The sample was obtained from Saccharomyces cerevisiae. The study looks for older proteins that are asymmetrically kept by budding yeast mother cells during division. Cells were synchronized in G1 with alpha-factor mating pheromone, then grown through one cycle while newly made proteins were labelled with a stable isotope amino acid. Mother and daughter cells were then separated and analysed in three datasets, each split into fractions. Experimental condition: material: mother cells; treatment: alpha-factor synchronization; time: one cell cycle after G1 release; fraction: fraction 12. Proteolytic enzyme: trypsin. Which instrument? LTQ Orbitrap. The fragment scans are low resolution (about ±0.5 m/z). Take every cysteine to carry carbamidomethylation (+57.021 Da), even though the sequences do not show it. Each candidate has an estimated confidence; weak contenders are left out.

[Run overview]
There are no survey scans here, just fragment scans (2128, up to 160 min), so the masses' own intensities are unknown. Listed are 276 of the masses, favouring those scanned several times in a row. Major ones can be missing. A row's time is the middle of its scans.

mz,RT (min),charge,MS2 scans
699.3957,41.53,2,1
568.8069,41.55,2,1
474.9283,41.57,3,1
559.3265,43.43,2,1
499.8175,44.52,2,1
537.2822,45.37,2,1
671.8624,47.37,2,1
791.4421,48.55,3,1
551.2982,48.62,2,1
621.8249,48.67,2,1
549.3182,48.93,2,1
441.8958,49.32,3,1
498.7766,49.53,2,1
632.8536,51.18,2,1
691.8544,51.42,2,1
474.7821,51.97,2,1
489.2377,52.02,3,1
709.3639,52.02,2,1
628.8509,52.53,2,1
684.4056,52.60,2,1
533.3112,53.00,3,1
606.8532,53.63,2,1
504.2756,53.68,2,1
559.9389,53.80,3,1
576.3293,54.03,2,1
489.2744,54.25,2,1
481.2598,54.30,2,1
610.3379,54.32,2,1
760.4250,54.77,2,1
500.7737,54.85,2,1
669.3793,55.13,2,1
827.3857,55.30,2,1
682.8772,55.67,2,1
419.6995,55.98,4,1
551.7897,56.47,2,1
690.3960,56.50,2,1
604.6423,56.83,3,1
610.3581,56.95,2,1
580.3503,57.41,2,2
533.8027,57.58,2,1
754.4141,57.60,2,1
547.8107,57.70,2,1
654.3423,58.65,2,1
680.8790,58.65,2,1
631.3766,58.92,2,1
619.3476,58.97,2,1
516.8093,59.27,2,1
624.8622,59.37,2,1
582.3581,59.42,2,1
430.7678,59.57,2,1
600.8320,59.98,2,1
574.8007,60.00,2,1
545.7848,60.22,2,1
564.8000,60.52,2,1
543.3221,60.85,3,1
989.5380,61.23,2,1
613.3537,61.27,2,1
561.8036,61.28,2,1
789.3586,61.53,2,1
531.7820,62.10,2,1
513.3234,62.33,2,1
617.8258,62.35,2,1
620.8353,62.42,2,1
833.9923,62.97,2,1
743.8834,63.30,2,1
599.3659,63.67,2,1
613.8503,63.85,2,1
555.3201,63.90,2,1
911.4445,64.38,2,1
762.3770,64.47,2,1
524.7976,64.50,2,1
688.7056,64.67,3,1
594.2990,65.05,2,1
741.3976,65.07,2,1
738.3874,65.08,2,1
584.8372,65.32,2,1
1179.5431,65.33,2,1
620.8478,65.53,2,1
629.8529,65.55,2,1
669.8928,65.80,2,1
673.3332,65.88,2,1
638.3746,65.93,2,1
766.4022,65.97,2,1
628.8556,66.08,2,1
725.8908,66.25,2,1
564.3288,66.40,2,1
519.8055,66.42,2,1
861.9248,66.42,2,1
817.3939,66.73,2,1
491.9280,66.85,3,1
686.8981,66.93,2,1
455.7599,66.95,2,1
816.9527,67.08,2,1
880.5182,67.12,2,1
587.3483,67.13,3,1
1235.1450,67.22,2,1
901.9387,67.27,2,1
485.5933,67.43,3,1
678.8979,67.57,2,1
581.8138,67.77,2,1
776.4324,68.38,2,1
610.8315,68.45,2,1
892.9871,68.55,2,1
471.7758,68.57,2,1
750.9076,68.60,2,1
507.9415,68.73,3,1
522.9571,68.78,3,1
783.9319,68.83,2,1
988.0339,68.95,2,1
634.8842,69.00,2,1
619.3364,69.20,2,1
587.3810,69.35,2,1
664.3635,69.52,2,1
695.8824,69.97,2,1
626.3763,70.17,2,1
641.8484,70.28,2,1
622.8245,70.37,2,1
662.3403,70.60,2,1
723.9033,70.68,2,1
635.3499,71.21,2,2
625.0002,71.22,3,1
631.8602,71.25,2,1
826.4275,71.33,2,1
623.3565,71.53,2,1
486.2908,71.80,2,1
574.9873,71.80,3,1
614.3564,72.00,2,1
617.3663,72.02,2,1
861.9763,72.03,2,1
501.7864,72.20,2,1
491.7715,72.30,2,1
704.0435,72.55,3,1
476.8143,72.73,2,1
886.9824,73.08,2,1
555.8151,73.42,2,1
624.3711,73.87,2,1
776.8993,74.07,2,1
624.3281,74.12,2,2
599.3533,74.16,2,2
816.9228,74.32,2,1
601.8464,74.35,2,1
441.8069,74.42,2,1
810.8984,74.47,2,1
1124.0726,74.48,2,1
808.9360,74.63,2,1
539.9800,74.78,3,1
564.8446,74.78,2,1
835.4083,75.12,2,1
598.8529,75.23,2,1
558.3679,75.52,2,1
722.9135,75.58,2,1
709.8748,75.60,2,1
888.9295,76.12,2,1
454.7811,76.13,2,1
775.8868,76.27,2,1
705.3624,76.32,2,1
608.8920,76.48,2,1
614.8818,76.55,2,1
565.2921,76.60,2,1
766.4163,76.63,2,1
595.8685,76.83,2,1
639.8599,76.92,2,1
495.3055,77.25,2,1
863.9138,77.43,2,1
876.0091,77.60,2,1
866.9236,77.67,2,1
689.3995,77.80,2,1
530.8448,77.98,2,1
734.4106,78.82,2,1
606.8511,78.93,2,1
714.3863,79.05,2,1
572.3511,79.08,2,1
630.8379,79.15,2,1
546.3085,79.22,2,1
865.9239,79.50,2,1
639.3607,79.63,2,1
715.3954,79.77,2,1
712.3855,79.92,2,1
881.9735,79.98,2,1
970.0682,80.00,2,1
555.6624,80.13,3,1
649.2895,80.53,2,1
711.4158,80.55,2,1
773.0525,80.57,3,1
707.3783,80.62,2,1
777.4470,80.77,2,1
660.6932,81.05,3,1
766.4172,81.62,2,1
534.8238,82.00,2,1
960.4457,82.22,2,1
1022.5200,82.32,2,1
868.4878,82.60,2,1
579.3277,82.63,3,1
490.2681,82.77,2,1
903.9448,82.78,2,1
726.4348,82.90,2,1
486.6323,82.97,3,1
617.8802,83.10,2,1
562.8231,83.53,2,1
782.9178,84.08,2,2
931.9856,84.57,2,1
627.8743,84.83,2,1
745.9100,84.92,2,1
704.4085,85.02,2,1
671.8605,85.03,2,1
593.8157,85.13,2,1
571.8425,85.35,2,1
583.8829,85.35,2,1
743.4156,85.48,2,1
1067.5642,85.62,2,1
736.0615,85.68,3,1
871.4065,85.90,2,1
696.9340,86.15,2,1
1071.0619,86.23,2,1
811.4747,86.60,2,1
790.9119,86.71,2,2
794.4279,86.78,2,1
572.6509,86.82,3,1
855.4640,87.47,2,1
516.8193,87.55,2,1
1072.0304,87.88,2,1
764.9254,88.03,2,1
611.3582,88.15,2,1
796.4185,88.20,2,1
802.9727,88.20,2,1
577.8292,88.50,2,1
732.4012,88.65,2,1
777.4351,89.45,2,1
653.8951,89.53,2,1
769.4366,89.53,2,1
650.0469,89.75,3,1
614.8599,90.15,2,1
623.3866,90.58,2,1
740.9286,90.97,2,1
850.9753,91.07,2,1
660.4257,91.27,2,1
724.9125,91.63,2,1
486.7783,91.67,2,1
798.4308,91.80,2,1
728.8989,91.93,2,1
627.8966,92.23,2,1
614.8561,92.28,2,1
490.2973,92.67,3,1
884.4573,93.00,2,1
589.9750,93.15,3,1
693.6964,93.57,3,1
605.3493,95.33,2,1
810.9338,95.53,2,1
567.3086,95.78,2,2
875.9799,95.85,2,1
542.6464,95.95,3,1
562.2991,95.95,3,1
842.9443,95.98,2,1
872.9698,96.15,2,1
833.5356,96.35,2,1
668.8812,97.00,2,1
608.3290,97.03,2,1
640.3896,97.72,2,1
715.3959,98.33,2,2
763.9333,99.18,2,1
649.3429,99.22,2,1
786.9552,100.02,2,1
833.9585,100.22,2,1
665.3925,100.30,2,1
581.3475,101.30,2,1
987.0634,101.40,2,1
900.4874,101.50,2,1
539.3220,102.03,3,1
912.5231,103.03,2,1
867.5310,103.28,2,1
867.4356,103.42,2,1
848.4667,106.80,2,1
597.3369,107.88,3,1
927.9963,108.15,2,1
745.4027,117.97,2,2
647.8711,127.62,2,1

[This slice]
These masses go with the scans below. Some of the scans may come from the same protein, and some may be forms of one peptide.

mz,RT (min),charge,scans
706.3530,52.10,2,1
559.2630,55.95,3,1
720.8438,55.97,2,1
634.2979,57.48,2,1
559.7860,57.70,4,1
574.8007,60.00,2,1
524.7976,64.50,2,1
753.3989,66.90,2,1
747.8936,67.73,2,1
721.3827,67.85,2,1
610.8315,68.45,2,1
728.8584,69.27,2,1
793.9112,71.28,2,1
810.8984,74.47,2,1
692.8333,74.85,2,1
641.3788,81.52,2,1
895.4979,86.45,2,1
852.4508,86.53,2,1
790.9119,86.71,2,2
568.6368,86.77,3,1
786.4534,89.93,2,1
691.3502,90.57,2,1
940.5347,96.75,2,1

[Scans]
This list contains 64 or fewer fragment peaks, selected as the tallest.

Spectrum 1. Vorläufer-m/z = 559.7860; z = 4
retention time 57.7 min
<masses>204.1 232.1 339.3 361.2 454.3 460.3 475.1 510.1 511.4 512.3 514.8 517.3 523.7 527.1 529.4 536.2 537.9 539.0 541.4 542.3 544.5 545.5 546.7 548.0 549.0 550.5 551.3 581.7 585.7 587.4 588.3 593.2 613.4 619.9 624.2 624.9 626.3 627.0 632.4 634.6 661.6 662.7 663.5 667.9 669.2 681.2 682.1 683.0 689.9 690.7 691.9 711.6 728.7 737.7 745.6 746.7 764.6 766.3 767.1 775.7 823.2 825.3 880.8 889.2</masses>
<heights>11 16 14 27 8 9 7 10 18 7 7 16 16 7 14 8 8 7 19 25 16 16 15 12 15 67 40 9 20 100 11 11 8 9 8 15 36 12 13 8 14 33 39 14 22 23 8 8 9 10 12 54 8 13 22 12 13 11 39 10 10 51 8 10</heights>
Suggested sequence: CAEVQVQGPHGQSIIDHLNK[+6.0201] - 99%
Protein: Translation machinery-associated protein 64 (TMA64, Q04600)
Fragment assignments:
y4+: 517.3
y5+: 632.4
y6+: 745.6
y11++: 634.6
y12++: 683.0
y13++: 711.6
y14++: 775.7
y15++: 825.3
y15+++: 550.5
y16++: 889.2
y17+++: 626.3
b2+: 232.1
b3+: 361.2
b4+: 460.3
b13++: 689.9
a2+: 204.1

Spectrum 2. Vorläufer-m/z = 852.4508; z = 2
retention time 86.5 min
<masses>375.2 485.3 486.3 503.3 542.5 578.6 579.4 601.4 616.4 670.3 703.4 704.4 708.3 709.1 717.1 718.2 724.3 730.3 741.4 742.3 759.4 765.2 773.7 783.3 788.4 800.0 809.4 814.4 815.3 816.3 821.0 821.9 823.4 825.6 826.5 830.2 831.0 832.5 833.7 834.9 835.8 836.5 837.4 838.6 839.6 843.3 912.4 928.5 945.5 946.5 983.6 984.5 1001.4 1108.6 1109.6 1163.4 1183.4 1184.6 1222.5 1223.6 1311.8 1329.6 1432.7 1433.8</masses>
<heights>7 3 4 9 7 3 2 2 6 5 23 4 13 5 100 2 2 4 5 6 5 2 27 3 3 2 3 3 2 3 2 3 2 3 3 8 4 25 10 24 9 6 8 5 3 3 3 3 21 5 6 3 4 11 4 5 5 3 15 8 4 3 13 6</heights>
Suggested sequence: ASLPINYIESLQNNK - 99%
Protein: GPI transamidase component GPI17 (GPI17, Q04080)
Fragment assignments:
y3+: 375.2
y4+: 503.3
y5+: 616.4
y6+: 703.4
y7+: 832.5
y8+: 945.5
y9+: 1108.6
y10+: 1222.5
y12+: 1432.7
y12++: 717.1
y13++: 773.7
b7+: 759.4
b9+: 1001.4
b12+: 1329.6
y4-H2O+: 485.3
y4-NH3+: 486.3
y7-H2O+: 814.4
y8-NH3+: 928.5
b7-H2O+: 741.4
b7-NH3+: 742.3
b9-H2O+: 983.6
b12-H2O+: 1311.8
y12-H2O++ or y12-NH3++: 708.3
y6+ M+1: 704.4
y8+ M+1: 946.5
y9+ M+1: 1109.6
y10+ M+1: 1223.6
y12+ M+1: 1433.8

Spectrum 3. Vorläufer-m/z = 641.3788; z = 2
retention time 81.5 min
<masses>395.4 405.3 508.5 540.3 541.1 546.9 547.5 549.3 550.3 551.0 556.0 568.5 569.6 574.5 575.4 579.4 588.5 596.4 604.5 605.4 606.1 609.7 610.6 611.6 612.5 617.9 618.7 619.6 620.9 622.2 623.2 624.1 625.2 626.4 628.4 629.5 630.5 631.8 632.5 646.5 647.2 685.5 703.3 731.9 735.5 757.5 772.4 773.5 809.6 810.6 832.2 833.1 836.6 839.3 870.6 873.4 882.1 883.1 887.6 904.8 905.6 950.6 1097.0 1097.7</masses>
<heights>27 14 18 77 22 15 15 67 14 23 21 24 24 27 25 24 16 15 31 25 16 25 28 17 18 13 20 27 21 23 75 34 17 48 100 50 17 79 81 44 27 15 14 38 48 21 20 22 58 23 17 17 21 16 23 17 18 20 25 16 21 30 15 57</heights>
Suggested sequence: AIFNTGVAILEK[+6.0201] - 99%
Protein: Cell division control protein 45 (CDC45, Q08032)
Fragment assignments:
y3+: 395.4
y4+: 508.5
y5+: 579.4
y7+: 735.5
y8+: 836.6
y9+: 950.6
y10+: 1097.7
y10++: 549.3
y11++: 606.1
b6+: 604.5
b9+: 887.6
b8-NH3+: 757.5
b9-NH3+: 870.6
precursor-H2O++: 632.5

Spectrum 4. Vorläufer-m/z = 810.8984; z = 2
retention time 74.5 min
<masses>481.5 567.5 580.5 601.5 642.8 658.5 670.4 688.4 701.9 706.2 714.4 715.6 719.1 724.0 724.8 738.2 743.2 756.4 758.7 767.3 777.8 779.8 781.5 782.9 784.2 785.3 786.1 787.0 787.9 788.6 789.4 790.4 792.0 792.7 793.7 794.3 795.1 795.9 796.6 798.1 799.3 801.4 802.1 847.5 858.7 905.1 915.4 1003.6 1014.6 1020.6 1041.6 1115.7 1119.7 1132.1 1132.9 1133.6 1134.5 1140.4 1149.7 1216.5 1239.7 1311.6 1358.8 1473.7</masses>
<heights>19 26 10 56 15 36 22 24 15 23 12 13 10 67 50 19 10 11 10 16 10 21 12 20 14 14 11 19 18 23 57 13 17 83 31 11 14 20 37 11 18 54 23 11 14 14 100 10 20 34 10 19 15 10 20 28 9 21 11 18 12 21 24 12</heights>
Suggested sequence: GAYITTVGDYVGNYK - 99%
Protein: Protein AST2 (AST2, P39945)
Fragment assignments:
y5+: 580.5
y6+: 743.2
y8+: 915.4
y11+: 1216.5
b7+: 706.2
b11+: 1140.4
b13+: 1311.6
b7-H2O+: 688.4
precursor-H2O++: 802.1

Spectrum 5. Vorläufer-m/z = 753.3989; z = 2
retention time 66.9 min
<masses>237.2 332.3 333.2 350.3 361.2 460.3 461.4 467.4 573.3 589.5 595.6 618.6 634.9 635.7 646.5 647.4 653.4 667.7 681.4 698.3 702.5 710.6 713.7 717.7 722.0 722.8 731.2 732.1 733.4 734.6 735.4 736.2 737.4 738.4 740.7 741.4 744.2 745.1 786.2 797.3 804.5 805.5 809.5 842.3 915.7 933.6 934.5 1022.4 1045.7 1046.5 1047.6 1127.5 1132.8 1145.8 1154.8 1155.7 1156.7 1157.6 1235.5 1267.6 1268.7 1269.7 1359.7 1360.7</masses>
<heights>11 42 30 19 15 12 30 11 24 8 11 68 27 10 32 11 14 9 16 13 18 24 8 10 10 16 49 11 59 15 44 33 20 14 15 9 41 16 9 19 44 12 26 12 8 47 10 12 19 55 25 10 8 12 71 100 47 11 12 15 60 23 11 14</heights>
Suggested sequence: VGGFVLEASGQSNLK - 99%
Protein: Aldehyde dehydrogenase [NAD(P)+] 1 (ALD2, P47771)
Fragment assignments:
y4+: 461.4
y5+: 589.5
y6+: 646.5
y7+: 733.4
y8+: 804.5
y9+: 933.6
y9++: 467.4
y10+: 1046.5
y11+: 1145.8
b4+: 361.2
b5+: 460.3
b6+: 573.3
b7+: 702.5
b11+: 1045.7
b12+: 1132.8
b14+: 1359.7
precursor-H2O++: 744.2
y6+ M+1: 647.4
y7+ M+1: 734.6
y8+ M+1: 805.5
y9+ M+1: 934.5
y10+ M+1: 1047.6

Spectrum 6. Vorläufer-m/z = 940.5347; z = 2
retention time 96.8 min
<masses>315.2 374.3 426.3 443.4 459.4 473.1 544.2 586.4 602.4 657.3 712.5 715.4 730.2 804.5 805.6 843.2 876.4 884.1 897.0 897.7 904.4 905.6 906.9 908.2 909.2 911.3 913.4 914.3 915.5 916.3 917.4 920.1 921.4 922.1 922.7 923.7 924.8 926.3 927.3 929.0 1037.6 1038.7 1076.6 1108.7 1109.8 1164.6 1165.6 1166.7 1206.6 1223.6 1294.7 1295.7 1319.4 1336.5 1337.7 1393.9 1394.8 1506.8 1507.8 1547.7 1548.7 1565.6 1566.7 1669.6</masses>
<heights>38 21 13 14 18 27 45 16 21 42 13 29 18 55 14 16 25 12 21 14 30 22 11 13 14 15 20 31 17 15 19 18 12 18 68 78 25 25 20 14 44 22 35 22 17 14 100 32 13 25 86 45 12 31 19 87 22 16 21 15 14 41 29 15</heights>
Suggested sequence: IPYIVEGANLFITQPAK[+6.0201] - 99%
Protein: NAD-specific glutamate dehydrogenase (GDH2, P33327)
Fragment assignments:
y8+: 923.7
y9+: 1037.6
y10+: 1108.7
y11+: 1165.6
y12+: 1294.7
y13+: 1393.9
y14+: 1506.8
y16++: 884.1
b3+: 374.3
b5+: 586.4
b6+: 715.4
a4+: 459.4
y8+ M+1: 924.8
y9+ M+1: 1038.7
y10+ M+1: 1109.8
y11+ M+1: 1166.7
y12+ M+1: 1295.7
y13+ M+1: 1394.8

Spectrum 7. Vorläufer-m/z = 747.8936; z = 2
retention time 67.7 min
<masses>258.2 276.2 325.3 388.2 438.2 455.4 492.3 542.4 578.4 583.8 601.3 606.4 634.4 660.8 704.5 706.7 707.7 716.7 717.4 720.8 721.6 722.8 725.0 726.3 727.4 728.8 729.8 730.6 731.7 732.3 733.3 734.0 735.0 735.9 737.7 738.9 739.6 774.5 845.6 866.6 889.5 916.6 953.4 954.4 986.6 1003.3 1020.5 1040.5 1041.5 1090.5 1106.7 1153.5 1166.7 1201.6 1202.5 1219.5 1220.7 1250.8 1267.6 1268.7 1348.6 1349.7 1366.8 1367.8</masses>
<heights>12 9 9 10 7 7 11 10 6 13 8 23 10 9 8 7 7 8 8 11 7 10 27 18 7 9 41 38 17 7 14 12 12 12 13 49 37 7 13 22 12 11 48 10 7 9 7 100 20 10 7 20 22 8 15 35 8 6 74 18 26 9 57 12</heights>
Suggested sequence: KVNLSSLFNSEEK - 99%
Protein: WD repeat-containing protein JIP5 (JIP5, Q06214)
Fragment assignments:
y2+: 276.2
y4+: 492.3
y8+: 953.4
y9+: 1040.5
y10+: 1153.5
y11+: 1267.6
y11++: 634.4
y12+: 1366.8
b4+: 455.4
b5+: 542.4
b8+: 889.5
b10+: 1090.5
b11+: 1219.5
b12+: 1348.6
b4-NH3+: 438.2
b9-NH3+: 986.6
b11-H2O+: 1201.6
b11-NH3+: 1202.5
a6+ or b11-H2O++: 601.3
precursor-H2O++: 738.9
y8+ M+1: 954.4
y9+ M+1: 1041.5
b11+ M+1: 1220.7
y11+ M+1: 1268.7
b12+ M+1: 1349.7
y12+ M+1: 1367.8

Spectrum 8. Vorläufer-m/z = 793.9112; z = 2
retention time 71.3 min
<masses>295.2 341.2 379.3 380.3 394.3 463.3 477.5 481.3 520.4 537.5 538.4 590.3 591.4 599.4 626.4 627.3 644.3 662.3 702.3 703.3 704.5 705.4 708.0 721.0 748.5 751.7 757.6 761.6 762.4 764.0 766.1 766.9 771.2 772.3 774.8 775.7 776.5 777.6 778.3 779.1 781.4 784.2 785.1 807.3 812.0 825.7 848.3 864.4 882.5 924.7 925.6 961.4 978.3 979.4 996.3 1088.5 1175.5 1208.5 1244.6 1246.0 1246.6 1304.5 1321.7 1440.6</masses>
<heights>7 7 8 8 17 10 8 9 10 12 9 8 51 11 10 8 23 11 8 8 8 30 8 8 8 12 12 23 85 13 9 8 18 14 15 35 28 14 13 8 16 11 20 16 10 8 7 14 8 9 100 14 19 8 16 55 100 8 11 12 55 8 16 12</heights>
Suggested sequence: GPSVASYYGNPDILK[+6.0201] - 99%
Protein: Small ribosomal subunit protein mS33 (RSM27, P53305)
Fragment assignments:
y3+: 379.3
y5+: 591.4
y6+: 705.4
y7+: 762.4
y8+: 925.6
y8++: 463.3
y9+: 1088.5
y10+: 1175.5
y11+: 1246.6
b4+: 341.2
b7+: 662.3
b9+: 882.5
b10+: 996.3
b12+: 1208.5
b13+: 1321.7
y13-H2O++: 708.0
b5-H2O+: 394.3
b7-H2O+: 644.3
b8-H2O+: 807.3
b9-H2O+: 864.4
b13-NH3+: 1304.5
precursor-H2O++: 785.1

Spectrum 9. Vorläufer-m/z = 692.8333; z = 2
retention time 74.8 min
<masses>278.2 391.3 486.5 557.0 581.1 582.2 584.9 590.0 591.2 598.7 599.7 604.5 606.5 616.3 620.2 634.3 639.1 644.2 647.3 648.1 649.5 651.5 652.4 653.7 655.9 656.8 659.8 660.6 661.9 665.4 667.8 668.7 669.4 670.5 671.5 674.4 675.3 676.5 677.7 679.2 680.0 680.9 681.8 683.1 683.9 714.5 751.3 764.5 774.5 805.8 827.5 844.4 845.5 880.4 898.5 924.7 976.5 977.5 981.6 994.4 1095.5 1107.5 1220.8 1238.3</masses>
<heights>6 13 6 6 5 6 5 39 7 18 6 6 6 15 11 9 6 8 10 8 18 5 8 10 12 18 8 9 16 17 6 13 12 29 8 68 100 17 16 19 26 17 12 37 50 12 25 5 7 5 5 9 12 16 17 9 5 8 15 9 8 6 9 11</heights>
Suggested sequence: GMTNTEFNVLMK - 99%
Protein: Palmitoyltransferase AKR1 (AKR1, P39010)
Fragment assignments:
y2+: 278.2
y3+: 391.3
y5+: 604.5
y6+: 751.3
y7+: 880.4
y8+: 981.6
y9+: 1095.5
y10++: 598.7
b6+: 634.3
b9+: 994.4
b10+: 1107.5
y10-H2O++: 590.0
b6-H2O+: 616.3
b7-NH3+: 764.5
b9-H2O+: 976.5
b9-NH3+: 977.5
precursor-H2O++: 683.9

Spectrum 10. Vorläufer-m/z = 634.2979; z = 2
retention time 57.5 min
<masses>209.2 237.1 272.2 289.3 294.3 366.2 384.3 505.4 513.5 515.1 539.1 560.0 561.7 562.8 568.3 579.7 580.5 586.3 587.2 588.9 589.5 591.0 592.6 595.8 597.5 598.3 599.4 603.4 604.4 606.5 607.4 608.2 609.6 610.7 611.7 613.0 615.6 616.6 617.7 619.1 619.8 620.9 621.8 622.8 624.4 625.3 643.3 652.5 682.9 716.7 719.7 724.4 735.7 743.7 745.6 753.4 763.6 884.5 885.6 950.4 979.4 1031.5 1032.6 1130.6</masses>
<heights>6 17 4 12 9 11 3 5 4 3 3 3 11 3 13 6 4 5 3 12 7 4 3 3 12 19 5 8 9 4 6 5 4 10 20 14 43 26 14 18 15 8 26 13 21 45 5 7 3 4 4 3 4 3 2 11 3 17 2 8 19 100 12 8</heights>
Suggested sequence: HVFMTFTDNR - 99%
Protein: Nucleoporin NUP170 (NUP170, P38181)
Fragment assignments:
y2+: 289.3
y4+: 505.4
y5+: 652.5
y6+: 753.4
y7+: 884.5
y8+: 1031.5
y9+: 1130.6
b2+: 237.1
b3+: 384.3
b6+: 763.6
b8+: 979.4
y2-NH3+: 272.2
b3-H2O+: 366.2
b5-H2O+: 598.3
a2+: 209.2
precursor-H2O++: 625.3
b5-H2O+ M+1: 599.4
y7+ M+1: 885.6
y8+ M+1: 1032.6

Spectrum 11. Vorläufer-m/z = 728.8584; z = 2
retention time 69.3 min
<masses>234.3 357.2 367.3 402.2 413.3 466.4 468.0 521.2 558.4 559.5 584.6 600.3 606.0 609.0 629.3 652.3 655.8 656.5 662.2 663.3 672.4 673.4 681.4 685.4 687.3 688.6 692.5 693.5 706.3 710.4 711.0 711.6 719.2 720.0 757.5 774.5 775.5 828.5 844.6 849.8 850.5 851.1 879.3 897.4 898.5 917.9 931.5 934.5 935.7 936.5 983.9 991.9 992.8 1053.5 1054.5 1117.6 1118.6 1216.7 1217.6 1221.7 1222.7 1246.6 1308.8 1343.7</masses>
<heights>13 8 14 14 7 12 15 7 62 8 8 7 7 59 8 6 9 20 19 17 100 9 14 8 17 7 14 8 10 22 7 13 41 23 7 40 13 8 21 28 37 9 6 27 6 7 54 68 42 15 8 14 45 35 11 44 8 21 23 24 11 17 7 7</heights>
Suggested sequence: IPEWSSQYVGYK - 99%
Protein: Glycerophosphocholine phosphodiesterase GDE1 (GDE1, Q02979)
Fragment assignments:
y3+: 367.3
y4+: 466.4
y5+: 629.3
y6+: 757.5
y7+: 844.6
y8+: 931.5
y9+: 1117.6
y10+: 1246.6
y11+: 1343.7
y11++: 672.4
b7+: 828.5
y9+ M+1: 1118.6

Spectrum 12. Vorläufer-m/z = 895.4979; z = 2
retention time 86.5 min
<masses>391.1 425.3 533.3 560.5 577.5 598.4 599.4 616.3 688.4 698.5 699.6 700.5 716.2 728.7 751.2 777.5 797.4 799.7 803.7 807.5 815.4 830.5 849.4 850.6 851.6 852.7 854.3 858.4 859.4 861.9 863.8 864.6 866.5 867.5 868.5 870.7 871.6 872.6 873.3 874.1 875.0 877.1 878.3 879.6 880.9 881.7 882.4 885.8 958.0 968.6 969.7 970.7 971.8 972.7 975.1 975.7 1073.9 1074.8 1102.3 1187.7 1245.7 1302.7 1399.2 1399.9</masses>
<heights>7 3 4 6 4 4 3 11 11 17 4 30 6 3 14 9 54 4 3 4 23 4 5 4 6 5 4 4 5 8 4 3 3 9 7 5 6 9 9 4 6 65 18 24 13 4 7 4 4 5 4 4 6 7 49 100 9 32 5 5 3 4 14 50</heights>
Suggested sequence: AFATPDIVPALQSQVAR[+6.0201] - 99%
Protein: Large ribosomal subunit protein uL1m (MRPL1, Q04599)
Fragment assignments:
y7+: 807.5
y8+: 878.3
y9+: 975.7
y10+: 1074.8
y11+: 1187.7
y12+: 1302.7
y13+: 1399.9
y13++: 700.5
y14++: 751.2
b4+: 391.1
b7+: 716.2
b8+: 815.4
y15-H2O++: 777.5
b7-H2O+: 698.5
b8-H2O+: 797.4
a7+: 688.4
b7-H2O+ M+1: 699.6

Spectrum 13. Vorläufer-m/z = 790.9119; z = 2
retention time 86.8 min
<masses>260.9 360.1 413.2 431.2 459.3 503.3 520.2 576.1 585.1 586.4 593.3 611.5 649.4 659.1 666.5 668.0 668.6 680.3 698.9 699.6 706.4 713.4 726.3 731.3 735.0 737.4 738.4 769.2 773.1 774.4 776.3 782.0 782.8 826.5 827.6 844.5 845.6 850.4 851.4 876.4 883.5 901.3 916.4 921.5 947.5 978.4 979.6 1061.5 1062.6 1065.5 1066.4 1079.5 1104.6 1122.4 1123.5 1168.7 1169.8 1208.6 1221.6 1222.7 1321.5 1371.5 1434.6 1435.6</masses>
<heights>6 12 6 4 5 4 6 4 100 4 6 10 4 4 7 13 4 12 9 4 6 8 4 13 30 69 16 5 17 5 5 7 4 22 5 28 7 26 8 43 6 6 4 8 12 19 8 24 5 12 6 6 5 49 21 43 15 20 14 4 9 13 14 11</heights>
Suggested sequence: VFLVGSGAIGCEMLK - 99%
Protein: Ubiquitin-activating enzyme E1 1 (UBA1, P22515)
Fragment assignments:
y4+: 520.2
y5+: 680.3
y6+: 737.4
y7+: 850.4
y8+: 921.5
y9+: 978.4
y10+: 1065.5
y11+: 1122.4
y12+: 1221.6
y12++: 611.5
y13++: 668.0
b3+: 360.1
b4+: 459.3
b8+: 731.3
b9+: 844.5
b11+: 1061.5
b13+: 1321.5
b14+: 1434.6
y4-NH3+: 503.3
y11-H2O+: 1104.6
b8-H2O+: 713.4
b9-H2O+: 826.5
b10-H2O+: 883.5
a4+: 431.2
precursor-H2O++: 782.0
y6+ M+1: 738.4
b9-H2O+ M+1: 827.6
b9+ M+1: 845.6
y7+ M+1: 851.4
b11+ M+1: 1062.6
y10+ M+1: 1066.4
y11+ M+1: 1123.5
y12+ M+1: 1222.7
b14+ M+1: 1435.6

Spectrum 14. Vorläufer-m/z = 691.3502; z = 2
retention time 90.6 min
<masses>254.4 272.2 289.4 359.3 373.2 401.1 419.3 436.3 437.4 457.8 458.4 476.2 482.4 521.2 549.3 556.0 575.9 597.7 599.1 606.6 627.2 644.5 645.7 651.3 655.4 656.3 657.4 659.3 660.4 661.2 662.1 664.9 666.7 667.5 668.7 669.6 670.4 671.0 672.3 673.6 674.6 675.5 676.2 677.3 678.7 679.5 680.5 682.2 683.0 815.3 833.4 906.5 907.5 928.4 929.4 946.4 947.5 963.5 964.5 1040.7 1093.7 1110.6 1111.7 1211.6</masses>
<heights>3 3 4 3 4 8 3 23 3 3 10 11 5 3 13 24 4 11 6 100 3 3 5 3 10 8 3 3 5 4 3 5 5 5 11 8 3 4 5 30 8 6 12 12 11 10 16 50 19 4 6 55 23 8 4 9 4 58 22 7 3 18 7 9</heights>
Suggested sequence: AVTFGPEMIFNR - 99%
Protein: U2 snRNP component HSH155 (HSH155, P49955)
Fragment assignments:
y2+: 289.4
y3+: 436.3
y4+: 549.3
y5+: 680.5
y7+: 906.5
y8+: 963.5
y8++: 482.4
y9+: 1110.6
y9++: 556.0
y10+: 1211.6
y10++: 606.6
b5+: 476.2
b8+: 833.4
b9+: 946.4
b4-H2O+: 401.1
b5-H2O+: 458.4
b8-H2O+: 815.3
b9-H2O+: 928.4
precursor-H2O++: 682.2
y3+ M+1: 437.4
y7+ M+1: 907.5
b9-H2O+ M+1: 929.4
b9+ M+1: 947.5
y8+ M+1: 964.5
y9+ M+1: 1111.7

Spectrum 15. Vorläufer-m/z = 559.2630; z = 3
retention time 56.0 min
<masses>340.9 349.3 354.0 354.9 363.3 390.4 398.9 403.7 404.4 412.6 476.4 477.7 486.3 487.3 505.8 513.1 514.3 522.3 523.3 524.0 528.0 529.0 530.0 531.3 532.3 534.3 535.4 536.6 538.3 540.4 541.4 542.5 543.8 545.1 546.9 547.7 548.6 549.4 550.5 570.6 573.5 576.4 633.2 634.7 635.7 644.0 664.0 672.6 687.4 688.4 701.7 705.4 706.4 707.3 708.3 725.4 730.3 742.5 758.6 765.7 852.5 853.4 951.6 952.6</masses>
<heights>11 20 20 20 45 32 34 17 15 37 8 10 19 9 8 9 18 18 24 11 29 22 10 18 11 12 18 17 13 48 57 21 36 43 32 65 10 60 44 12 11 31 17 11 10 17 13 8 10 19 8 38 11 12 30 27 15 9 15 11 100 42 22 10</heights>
Suggested sequence: CGGHLGHVFEGEGWK[+6.0201] - 35%
Protein: Peptide methionine sulfoxide reductase 2 (MXR2, P25566), if the peptide is right
Fragment assignments:
y11++: 633.2
y12++: 701.7
y14++: 758.6
b10++ or y9++: 547.7
y10++ or b11++: 576.4

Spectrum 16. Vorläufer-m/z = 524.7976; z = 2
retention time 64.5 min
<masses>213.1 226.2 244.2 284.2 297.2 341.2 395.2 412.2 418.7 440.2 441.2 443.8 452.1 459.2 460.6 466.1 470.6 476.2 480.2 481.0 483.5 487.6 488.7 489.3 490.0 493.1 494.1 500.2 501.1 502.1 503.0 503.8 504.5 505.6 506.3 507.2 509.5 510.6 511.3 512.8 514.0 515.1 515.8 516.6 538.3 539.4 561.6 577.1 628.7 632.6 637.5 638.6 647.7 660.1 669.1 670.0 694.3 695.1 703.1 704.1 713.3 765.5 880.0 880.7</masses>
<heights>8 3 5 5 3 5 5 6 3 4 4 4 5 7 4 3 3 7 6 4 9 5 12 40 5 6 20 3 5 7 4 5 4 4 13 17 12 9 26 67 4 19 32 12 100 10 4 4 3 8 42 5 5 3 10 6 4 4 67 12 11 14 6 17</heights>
Suggested sequence: APDQVPLFR[+6.0201] - 99%
Protein: Coronin-like protein (CRN1, Q06440)
Fragment assignments:
y4+: 538.3
y5+: 637.5
y6+: 765.5
y7+: 880.7
y8++: 489.3
b3+: 284.2
b4+: 412.2
b5+: 511.3
b4-NH3+: 395.2
precursor-H2O++: 515.8
y4+ M+1: 539.4
y5+ M+1: 638.6

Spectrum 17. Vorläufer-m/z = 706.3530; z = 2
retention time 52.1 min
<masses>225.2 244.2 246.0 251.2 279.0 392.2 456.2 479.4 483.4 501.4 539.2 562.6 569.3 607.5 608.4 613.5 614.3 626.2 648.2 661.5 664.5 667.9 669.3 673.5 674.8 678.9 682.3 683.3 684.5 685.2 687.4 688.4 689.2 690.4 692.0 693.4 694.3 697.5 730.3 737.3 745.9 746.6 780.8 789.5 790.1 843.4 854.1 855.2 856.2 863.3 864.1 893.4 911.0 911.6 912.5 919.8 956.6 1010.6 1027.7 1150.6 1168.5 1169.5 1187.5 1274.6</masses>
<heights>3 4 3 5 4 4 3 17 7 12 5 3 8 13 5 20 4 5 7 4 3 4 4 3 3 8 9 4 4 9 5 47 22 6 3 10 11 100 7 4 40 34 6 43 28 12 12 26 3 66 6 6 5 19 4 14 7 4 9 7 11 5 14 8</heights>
Suggested sequence: HSCAILNDVGTPK - 99%
Protein: tRNA threonylcarbamoyladenosine dehydratase 2 (TCD2, P36101)
Fragment assignments:
y2+: 244.2
y5+: 501.4
y7+: 730.3
y8+: 843.4
y9+: 956.6
y10+: 1027.7
y11+: 1187.5
y12+: 1274.6
b2+: 225.2
b4+: 456.2
b5+: 569.3
b6+: 682.3
b8+: 911.6
b11+: 1168.5
y5-H2O+: 483.4
b8-H2O+: 893.4
b11-H2O+: 1150.6
precursor-H2O++: 697.5
b6+ M+1: 683.3
b8+ M+1: 912.5

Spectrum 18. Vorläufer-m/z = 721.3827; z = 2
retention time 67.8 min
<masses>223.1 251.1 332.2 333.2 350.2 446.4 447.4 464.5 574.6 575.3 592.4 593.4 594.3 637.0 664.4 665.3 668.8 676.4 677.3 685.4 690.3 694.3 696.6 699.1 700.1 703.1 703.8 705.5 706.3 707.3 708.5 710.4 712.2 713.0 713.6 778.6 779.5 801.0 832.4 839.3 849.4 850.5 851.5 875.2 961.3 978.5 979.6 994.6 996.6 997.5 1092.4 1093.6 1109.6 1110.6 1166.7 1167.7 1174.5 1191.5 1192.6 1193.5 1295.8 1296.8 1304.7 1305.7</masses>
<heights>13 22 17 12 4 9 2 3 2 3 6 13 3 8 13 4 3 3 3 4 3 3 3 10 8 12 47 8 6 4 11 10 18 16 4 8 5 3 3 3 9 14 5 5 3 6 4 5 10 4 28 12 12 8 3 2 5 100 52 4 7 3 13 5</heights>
Suggested sequence: HIVNQWAFIGEK - 99%
Protein: Mevalonate kinase (ERG12, P07277)
Fragment assignments:
y5+: 593.4
y6+: 664.4
y7+: 850.5
y9+: 1092.4
y10+: 1191.5
y11+: 1304.7
b2+: 251.1
b3+: 350.2
b4+: 464.5
b5+: 592.4
b6+: 778.6
b7+: 849.4
b8+: 996.6
b9+: 1109.6
b10+: 1166.7
b11+: 1295.8
y10-NH3+: 1174.5
b3-H2O+: 332.2
a2+: 223.1
y4+ or b4-H2O+: 446.4
precursor-H2O++: 712.2
y5+ M+1: 594.3
y6+ M+1: 665.3
b6+ M+1: 779.5
y7+ M+1: 851.5
b8+ M+1: 997.5
b9+ M+1: 1110.6
b10+ M+1: 1167.7
y10+ M+1: 1192.6
b11+ M+1: 1296.8
y11+ M+1: 1305.7

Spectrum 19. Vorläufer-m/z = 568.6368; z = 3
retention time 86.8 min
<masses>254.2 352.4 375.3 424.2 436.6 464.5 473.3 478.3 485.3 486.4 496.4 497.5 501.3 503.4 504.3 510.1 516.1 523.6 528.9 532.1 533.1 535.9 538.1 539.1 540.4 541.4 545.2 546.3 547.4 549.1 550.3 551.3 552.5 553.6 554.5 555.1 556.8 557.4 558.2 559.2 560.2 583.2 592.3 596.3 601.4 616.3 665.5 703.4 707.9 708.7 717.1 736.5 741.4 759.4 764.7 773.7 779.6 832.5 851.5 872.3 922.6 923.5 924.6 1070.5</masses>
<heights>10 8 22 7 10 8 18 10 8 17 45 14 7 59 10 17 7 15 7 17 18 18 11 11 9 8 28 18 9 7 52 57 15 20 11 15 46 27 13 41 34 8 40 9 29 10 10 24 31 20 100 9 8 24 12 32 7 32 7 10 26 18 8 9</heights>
Same neutral mass as scan 2, in a different charge state and at about the same time. Shared peaks include that scan's b7+, y3+, y4+, y5+, y6+, y7+, y12++ and y13++.
Suggested sequence: ASLPINYIESLQNNK - 99%
Protein: GPI transamidase component GPI17 (GPI17, Q04080)
Fragment assignments:
y3+: 375.3
y4+: 503.4
y5+: 616.3
y6+: 703.4
y6++: 352.4
y7+: 832.5
y8++: 473.3
y9++: 555.1
y12++: 717.1
y13++: 773.7
b6+: 596.3
b7+: 759.4
b9++: 501.3
b11++: 601.4
b12++: 665.5
b14++: 779.6
y4-H2O+: 485.3
b3-H2O+: 254.2
b10-H2O++: 535.9
b11-H2O++: 592.3
y4+ M+1: 504.3

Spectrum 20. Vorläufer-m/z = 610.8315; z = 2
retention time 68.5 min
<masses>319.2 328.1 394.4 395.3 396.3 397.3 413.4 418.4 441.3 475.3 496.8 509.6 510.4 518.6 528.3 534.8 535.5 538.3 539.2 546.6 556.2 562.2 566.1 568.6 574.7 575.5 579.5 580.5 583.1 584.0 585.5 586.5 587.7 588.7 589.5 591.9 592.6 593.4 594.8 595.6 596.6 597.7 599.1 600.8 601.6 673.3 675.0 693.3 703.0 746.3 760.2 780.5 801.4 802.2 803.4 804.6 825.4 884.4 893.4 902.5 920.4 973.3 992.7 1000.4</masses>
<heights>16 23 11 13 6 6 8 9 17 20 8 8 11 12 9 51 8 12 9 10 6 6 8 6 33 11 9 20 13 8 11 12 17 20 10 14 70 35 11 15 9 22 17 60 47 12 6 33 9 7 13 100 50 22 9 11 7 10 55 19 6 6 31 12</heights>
Suggested sequence: IDVISSMGVATK - 99%
Protein: tRNA threonylcarbamoyladenosine dehydratase 1 (TCD1, P38756)
Fragment assignments:
y3+: 319.2
y4+: 418.4
y5+: 475.3
y7+: 693.3
y8+: 780.5
y9+: 893.4
y10+: 992.7
y10++: 496.8
b3+: 328.1
b4+: 441.3
b5+: 528.3
b7+: 746.3
b9+: 902.5
b5-H2O+: 510.4
b9-H2O+: 884.4

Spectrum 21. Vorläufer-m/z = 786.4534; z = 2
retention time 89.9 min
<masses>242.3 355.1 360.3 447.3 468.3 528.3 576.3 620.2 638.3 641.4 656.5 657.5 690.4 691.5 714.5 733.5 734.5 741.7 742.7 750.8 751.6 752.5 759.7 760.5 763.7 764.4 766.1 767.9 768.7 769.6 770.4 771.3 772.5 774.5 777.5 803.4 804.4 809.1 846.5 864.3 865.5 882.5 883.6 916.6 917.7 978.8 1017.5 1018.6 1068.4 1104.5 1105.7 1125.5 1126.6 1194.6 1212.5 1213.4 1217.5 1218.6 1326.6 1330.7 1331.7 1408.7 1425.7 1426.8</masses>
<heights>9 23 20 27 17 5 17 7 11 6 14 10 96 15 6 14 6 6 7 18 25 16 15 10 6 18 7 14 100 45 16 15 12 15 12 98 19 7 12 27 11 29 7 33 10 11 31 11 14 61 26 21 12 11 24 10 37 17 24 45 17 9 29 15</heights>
Suggested sequence: IQILSTLINESNVK - 99%
Protein: AP-3 complex subunit beta (APL6, P46682)
Fragment assignments:
y3+: 360.3
y4+: 447.3
y5+: 576.3
y6+: 690.4
y7+: 803.4
y8+: 916.6
y9+: 1017.5
y10+: 1104.5
y11+: 1217.5
y12+: 1330.7
b2+: 242.3
b3+: 355.1
b4+: 468.3
b6+: 656.5
b8+: 882.5
b10+: 1125.5
b11+: 1212.5
b12+: 1326.6
b13+: 1425.7
b6-H2O+: 638.3
b7-H2O+: 751.6
b11-H2O+: 1194.6
b13-NH3+: 1408.7
precursor-H2O++: 777.5
y6+ M+1: 691.5
y7+ M+1: 804.4
b8+ M+1: 883.6
y8+ M+1: 917.7
y9+ M+1: 1018.6
y10+ M+1: 1105.7
b10+ M+1: 1126.6
b11+ M+1: 1213.4
y11+ M+1: 1218.6
y12+ M+1: 1331.7
b13+ M+1: 1426.8

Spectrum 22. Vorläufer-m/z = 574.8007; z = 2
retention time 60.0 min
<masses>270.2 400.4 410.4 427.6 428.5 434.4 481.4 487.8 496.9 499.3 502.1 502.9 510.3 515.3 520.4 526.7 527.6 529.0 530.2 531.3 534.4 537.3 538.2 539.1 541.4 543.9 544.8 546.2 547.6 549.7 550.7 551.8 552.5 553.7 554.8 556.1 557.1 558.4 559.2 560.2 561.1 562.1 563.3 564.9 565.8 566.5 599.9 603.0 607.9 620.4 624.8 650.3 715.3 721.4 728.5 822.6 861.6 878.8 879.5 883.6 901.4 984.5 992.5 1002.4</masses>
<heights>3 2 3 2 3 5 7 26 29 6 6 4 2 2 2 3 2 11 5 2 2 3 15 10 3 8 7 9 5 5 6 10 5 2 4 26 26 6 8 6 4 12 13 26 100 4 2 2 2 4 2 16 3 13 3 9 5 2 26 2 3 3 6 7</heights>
Suggested sequence: GVIGTASEWTK - 99%
Protein: Ribosome quality control complex subunit 1 (RQC1, Q05468)
Fragment assignments:
y3+: 434.4
y4+: 563.3
y5+: 650.3
y6+: 721.4
y7+: 822.6
y8+: 879.5
y9+: 992.5
y9++: 496.9
b3+: 270.2
b6+: 499.3
b8+: 715.3
b9+: 901.4
y9-H2O++: 487.8
b6-H2O+: 481.4
b9-H2O+: 883.6
b10-H2O+: 984.5
y4-NH3+ or y10++: 546.2
precursor-H2O++: 565.8

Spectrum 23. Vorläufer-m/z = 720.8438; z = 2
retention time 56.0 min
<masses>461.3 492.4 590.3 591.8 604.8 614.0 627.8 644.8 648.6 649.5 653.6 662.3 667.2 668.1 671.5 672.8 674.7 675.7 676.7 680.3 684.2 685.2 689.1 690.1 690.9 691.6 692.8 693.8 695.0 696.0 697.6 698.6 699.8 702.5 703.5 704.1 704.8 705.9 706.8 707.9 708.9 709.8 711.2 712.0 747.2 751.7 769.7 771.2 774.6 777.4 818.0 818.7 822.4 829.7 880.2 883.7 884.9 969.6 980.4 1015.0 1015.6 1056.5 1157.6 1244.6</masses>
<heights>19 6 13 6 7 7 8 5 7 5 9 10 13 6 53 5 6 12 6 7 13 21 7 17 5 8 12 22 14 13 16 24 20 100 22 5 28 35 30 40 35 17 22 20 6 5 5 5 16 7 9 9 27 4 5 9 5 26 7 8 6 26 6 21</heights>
Suggested sequence: VPSTSFTMEGTQR - 99%
Protein: GID complex subunit 1 (VID30, P53076)
Fragment assignments:
y4+: 461.3
y5+: 590.3
y7+: 822.4
y8+: 969.6
y9+: 1056.5
y10+: 1157.6
y11+: 1244.6
y12++: 671.5
b9+: 980.4

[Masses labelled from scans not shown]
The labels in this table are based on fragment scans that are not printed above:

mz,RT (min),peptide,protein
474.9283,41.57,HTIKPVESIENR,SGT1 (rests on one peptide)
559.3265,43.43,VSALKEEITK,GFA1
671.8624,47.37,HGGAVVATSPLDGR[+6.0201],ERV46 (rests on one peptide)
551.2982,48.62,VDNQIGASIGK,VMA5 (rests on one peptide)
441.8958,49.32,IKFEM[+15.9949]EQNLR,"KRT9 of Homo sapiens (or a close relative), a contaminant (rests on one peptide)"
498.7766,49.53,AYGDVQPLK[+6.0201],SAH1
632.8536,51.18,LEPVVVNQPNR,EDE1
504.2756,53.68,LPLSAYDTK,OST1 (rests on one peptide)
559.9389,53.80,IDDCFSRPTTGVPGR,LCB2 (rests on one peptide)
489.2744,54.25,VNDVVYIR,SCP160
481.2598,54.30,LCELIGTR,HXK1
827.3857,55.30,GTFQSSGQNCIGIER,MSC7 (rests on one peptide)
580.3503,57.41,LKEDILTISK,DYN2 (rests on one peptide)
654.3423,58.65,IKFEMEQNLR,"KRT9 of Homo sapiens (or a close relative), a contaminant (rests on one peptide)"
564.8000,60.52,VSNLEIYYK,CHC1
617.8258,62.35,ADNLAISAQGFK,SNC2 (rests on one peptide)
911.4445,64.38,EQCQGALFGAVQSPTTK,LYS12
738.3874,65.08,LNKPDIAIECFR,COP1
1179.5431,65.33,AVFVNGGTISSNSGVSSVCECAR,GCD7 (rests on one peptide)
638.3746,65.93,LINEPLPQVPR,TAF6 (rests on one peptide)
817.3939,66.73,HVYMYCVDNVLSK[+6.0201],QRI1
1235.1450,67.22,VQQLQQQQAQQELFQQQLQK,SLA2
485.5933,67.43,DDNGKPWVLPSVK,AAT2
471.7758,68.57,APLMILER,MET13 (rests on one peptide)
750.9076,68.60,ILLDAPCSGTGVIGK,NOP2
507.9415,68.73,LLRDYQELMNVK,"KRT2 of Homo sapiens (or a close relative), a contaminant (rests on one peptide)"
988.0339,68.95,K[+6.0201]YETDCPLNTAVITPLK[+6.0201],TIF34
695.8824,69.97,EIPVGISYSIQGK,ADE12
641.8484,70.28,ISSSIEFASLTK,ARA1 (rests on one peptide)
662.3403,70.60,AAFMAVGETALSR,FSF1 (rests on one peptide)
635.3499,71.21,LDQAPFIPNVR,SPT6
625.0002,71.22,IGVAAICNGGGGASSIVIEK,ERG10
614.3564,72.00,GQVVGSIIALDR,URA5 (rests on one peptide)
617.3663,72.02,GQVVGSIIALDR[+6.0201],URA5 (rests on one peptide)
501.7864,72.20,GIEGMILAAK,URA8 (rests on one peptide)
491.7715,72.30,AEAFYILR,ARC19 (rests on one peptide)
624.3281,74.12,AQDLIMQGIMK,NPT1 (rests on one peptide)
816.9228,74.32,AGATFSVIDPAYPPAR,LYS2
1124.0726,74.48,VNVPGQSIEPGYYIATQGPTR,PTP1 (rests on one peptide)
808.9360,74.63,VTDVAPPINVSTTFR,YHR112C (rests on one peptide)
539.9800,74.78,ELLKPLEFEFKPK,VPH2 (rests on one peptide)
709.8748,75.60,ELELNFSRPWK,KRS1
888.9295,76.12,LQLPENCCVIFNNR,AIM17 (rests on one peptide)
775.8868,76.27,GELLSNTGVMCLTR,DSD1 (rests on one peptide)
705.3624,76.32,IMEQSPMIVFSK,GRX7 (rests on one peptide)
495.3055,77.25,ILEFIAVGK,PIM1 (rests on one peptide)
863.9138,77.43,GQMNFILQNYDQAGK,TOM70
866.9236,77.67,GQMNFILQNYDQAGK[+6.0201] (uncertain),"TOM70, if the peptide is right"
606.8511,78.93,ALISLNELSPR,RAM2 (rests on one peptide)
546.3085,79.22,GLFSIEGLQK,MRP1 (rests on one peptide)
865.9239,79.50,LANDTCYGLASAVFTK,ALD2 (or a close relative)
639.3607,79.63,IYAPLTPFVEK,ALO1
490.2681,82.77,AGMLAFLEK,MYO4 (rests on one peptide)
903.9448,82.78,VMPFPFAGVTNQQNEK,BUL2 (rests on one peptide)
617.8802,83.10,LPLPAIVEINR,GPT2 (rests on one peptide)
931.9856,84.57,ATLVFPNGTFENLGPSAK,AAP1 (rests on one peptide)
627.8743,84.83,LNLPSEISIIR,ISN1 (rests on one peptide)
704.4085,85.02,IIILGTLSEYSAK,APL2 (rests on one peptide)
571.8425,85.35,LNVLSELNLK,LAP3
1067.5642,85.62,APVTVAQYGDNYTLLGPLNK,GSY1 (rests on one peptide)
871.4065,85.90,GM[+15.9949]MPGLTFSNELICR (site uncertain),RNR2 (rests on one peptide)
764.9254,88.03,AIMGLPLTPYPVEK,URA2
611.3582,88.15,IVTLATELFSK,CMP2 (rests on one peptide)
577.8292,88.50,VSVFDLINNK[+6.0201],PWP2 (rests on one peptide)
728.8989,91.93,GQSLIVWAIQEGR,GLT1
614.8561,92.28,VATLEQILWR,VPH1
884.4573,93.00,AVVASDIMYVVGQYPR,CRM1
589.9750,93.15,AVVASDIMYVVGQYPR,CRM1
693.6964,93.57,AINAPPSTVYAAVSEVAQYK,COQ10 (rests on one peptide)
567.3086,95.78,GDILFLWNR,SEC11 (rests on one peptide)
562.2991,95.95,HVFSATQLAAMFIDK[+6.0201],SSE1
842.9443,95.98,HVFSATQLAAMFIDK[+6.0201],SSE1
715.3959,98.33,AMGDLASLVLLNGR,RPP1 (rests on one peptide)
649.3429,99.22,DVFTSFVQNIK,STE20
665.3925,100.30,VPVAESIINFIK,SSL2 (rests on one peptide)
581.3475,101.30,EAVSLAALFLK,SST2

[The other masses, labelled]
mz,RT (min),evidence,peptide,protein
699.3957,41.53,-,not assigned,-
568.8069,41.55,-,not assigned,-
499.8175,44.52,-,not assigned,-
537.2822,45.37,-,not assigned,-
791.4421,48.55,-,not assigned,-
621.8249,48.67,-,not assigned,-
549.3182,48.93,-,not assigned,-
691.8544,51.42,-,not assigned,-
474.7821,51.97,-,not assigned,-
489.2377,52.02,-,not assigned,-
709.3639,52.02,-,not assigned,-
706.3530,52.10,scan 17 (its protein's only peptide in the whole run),HSCAILNDVGTPK,TCD2 (rests on one peptide)
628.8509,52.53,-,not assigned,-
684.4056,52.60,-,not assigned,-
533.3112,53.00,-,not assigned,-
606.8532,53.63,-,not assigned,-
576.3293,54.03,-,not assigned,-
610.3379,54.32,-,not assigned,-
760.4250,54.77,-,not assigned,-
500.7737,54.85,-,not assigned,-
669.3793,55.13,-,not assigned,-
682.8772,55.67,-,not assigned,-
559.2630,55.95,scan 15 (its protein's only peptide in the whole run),CGGHLGHVFEGEGWK[+6.0201] (only a guess),"MXR2, if the peptide is right (rests on one peptide)"
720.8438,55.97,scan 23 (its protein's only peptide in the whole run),VPSTSFTMEGTQR,VID30 (rests on one peptide)
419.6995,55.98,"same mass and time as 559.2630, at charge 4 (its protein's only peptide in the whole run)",CGGHLGHVFEGEGWK[+6.0201] (only a guess),"MXR2, if the peptide is right (rests on one peptide)"
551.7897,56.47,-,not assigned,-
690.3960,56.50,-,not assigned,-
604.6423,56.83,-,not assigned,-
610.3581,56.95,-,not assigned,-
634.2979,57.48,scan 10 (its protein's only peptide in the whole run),HVFMTFTDNR,NUP170 (rests on one peptide)
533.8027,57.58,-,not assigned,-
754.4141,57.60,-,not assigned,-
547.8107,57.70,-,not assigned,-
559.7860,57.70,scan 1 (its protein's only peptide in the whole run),CAEVQVQGPHGQSIIDHLNK[+6.0201],TMA64 (rests on one peptide)
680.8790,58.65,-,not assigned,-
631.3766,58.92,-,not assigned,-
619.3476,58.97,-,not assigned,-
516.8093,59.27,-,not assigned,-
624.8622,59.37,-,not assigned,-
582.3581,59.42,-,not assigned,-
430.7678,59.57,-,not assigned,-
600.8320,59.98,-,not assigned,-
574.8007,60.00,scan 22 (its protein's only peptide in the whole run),GVIGTASEWTK,RQC1 (rests on one peptide)
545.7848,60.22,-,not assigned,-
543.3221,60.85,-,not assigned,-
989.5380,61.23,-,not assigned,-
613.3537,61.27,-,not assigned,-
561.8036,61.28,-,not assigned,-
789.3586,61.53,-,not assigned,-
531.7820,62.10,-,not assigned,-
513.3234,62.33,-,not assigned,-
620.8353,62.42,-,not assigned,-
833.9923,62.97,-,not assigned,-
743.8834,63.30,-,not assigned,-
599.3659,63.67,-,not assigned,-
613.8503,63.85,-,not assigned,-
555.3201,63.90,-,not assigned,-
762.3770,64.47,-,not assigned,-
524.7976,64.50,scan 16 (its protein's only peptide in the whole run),APDQVPLFR[+6.0201],CRN1 (rests on one peptide)
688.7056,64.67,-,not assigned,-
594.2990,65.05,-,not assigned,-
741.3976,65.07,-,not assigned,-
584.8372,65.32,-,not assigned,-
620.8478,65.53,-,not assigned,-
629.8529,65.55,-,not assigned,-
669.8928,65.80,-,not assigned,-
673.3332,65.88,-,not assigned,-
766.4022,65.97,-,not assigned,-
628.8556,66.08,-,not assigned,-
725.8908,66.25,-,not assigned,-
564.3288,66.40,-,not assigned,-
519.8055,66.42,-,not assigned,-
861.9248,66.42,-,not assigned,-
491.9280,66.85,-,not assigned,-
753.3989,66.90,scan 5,VGGFVLEASGQSNLK,ALD2
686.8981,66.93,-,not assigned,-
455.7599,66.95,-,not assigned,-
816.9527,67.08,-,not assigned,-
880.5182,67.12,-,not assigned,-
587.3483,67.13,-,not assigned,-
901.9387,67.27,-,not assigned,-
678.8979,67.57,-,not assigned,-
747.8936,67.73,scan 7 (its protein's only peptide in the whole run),KVNLSSLFNSEEK,JIP5 (rests on one peptide)
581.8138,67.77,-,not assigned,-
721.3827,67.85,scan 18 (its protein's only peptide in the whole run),HIVNQWAFIGEK,ERG12 (rests on one peptide)
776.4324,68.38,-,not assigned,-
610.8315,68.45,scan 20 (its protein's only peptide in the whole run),IDVISSMGVATK,TCD1 (rests on one peptide)
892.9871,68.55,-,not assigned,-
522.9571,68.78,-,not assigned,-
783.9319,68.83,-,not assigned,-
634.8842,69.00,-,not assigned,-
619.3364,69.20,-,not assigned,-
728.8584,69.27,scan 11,IPEWSSQYVGYK,GDE1
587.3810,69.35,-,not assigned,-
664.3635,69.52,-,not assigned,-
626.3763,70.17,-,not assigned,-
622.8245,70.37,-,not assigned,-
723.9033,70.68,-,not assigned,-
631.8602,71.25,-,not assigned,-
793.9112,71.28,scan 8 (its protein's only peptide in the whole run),GPSVASYYGNPDILK[+6.0201],RSM27 (rests on one peptide)
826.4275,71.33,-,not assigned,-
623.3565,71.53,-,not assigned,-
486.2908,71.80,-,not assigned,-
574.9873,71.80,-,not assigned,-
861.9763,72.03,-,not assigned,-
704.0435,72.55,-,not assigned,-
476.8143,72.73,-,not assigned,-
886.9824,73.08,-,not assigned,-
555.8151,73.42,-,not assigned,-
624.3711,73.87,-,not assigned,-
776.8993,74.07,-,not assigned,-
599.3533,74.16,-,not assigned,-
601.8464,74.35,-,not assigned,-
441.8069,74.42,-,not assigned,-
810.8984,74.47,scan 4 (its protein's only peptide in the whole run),GAYITTVGDYVGNYK,AST2 (rests on one peptide)
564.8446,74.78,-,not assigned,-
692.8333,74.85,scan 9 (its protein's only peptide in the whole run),GMTNTEFNVLMK,AKR1 (rests on one peptide)
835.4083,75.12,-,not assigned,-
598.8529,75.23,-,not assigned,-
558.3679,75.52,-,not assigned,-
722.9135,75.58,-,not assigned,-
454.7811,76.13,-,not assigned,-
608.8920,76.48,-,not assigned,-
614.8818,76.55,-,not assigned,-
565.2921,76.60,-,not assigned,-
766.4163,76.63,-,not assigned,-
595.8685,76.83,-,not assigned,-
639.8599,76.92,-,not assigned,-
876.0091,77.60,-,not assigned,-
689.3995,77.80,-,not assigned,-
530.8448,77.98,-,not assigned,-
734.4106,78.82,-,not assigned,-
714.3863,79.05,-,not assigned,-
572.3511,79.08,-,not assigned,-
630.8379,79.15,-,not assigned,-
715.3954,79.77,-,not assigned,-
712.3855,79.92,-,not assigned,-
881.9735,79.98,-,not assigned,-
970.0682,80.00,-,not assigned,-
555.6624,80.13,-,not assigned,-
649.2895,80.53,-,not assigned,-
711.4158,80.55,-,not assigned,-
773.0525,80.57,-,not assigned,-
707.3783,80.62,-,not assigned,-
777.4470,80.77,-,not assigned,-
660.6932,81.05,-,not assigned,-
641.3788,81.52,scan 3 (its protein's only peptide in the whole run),AIFNTGVAILEK[+6.0201],CDC45 (rests on one peptide)
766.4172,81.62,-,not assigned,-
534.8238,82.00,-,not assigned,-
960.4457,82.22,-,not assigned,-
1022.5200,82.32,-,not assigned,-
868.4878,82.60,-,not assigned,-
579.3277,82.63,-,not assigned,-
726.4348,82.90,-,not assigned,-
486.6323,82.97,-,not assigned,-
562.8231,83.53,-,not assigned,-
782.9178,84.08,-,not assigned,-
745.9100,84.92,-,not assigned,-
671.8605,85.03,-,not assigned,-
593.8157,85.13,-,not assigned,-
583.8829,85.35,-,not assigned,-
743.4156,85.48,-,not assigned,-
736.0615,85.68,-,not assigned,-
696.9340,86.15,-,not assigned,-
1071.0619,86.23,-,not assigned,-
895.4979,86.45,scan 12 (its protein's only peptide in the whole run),AFATPDIVPALQSQVAR[+6.0201],MRPL1 (rests on one peptide)
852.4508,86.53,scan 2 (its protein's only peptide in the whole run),ASLPINYIESLQNNK,GPI17 (rests on one peptide)
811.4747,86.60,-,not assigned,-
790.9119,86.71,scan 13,VFLVGSGAIGCEMLK,UBA1
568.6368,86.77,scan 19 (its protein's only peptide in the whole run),ASLPINYIESLQNNK,GPI17 (rests on one peptide)
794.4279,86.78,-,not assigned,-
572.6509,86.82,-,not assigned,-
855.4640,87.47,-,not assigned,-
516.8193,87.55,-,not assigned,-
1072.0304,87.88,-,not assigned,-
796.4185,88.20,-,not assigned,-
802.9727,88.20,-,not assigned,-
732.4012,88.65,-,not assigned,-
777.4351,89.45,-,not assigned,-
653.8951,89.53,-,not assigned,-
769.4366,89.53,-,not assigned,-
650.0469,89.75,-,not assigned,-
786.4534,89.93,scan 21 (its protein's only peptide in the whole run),IQILSTLINESNVK,APL6 (rests on one peptide)
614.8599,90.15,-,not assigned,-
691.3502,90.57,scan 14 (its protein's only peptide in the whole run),AVTFGPEMIFNR,HSH155 (rests on one peptide)
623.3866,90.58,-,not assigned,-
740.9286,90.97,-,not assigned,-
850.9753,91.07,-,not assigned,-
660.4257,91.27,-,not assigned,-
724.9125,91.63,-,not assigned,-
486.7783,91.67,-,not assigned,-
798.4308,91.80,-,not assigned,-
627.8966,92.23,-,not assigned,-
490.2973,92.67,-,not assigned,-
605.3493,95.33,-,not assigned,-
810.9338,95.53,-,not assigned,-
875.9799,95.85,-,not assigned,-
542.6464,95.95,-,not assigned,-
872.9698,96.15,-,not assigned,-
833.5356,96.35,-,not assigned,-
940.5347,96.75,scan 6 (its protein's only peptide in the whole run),IPYIVEGANLFITQPAK[+6.0201],GDH2 (rests on one peptide)
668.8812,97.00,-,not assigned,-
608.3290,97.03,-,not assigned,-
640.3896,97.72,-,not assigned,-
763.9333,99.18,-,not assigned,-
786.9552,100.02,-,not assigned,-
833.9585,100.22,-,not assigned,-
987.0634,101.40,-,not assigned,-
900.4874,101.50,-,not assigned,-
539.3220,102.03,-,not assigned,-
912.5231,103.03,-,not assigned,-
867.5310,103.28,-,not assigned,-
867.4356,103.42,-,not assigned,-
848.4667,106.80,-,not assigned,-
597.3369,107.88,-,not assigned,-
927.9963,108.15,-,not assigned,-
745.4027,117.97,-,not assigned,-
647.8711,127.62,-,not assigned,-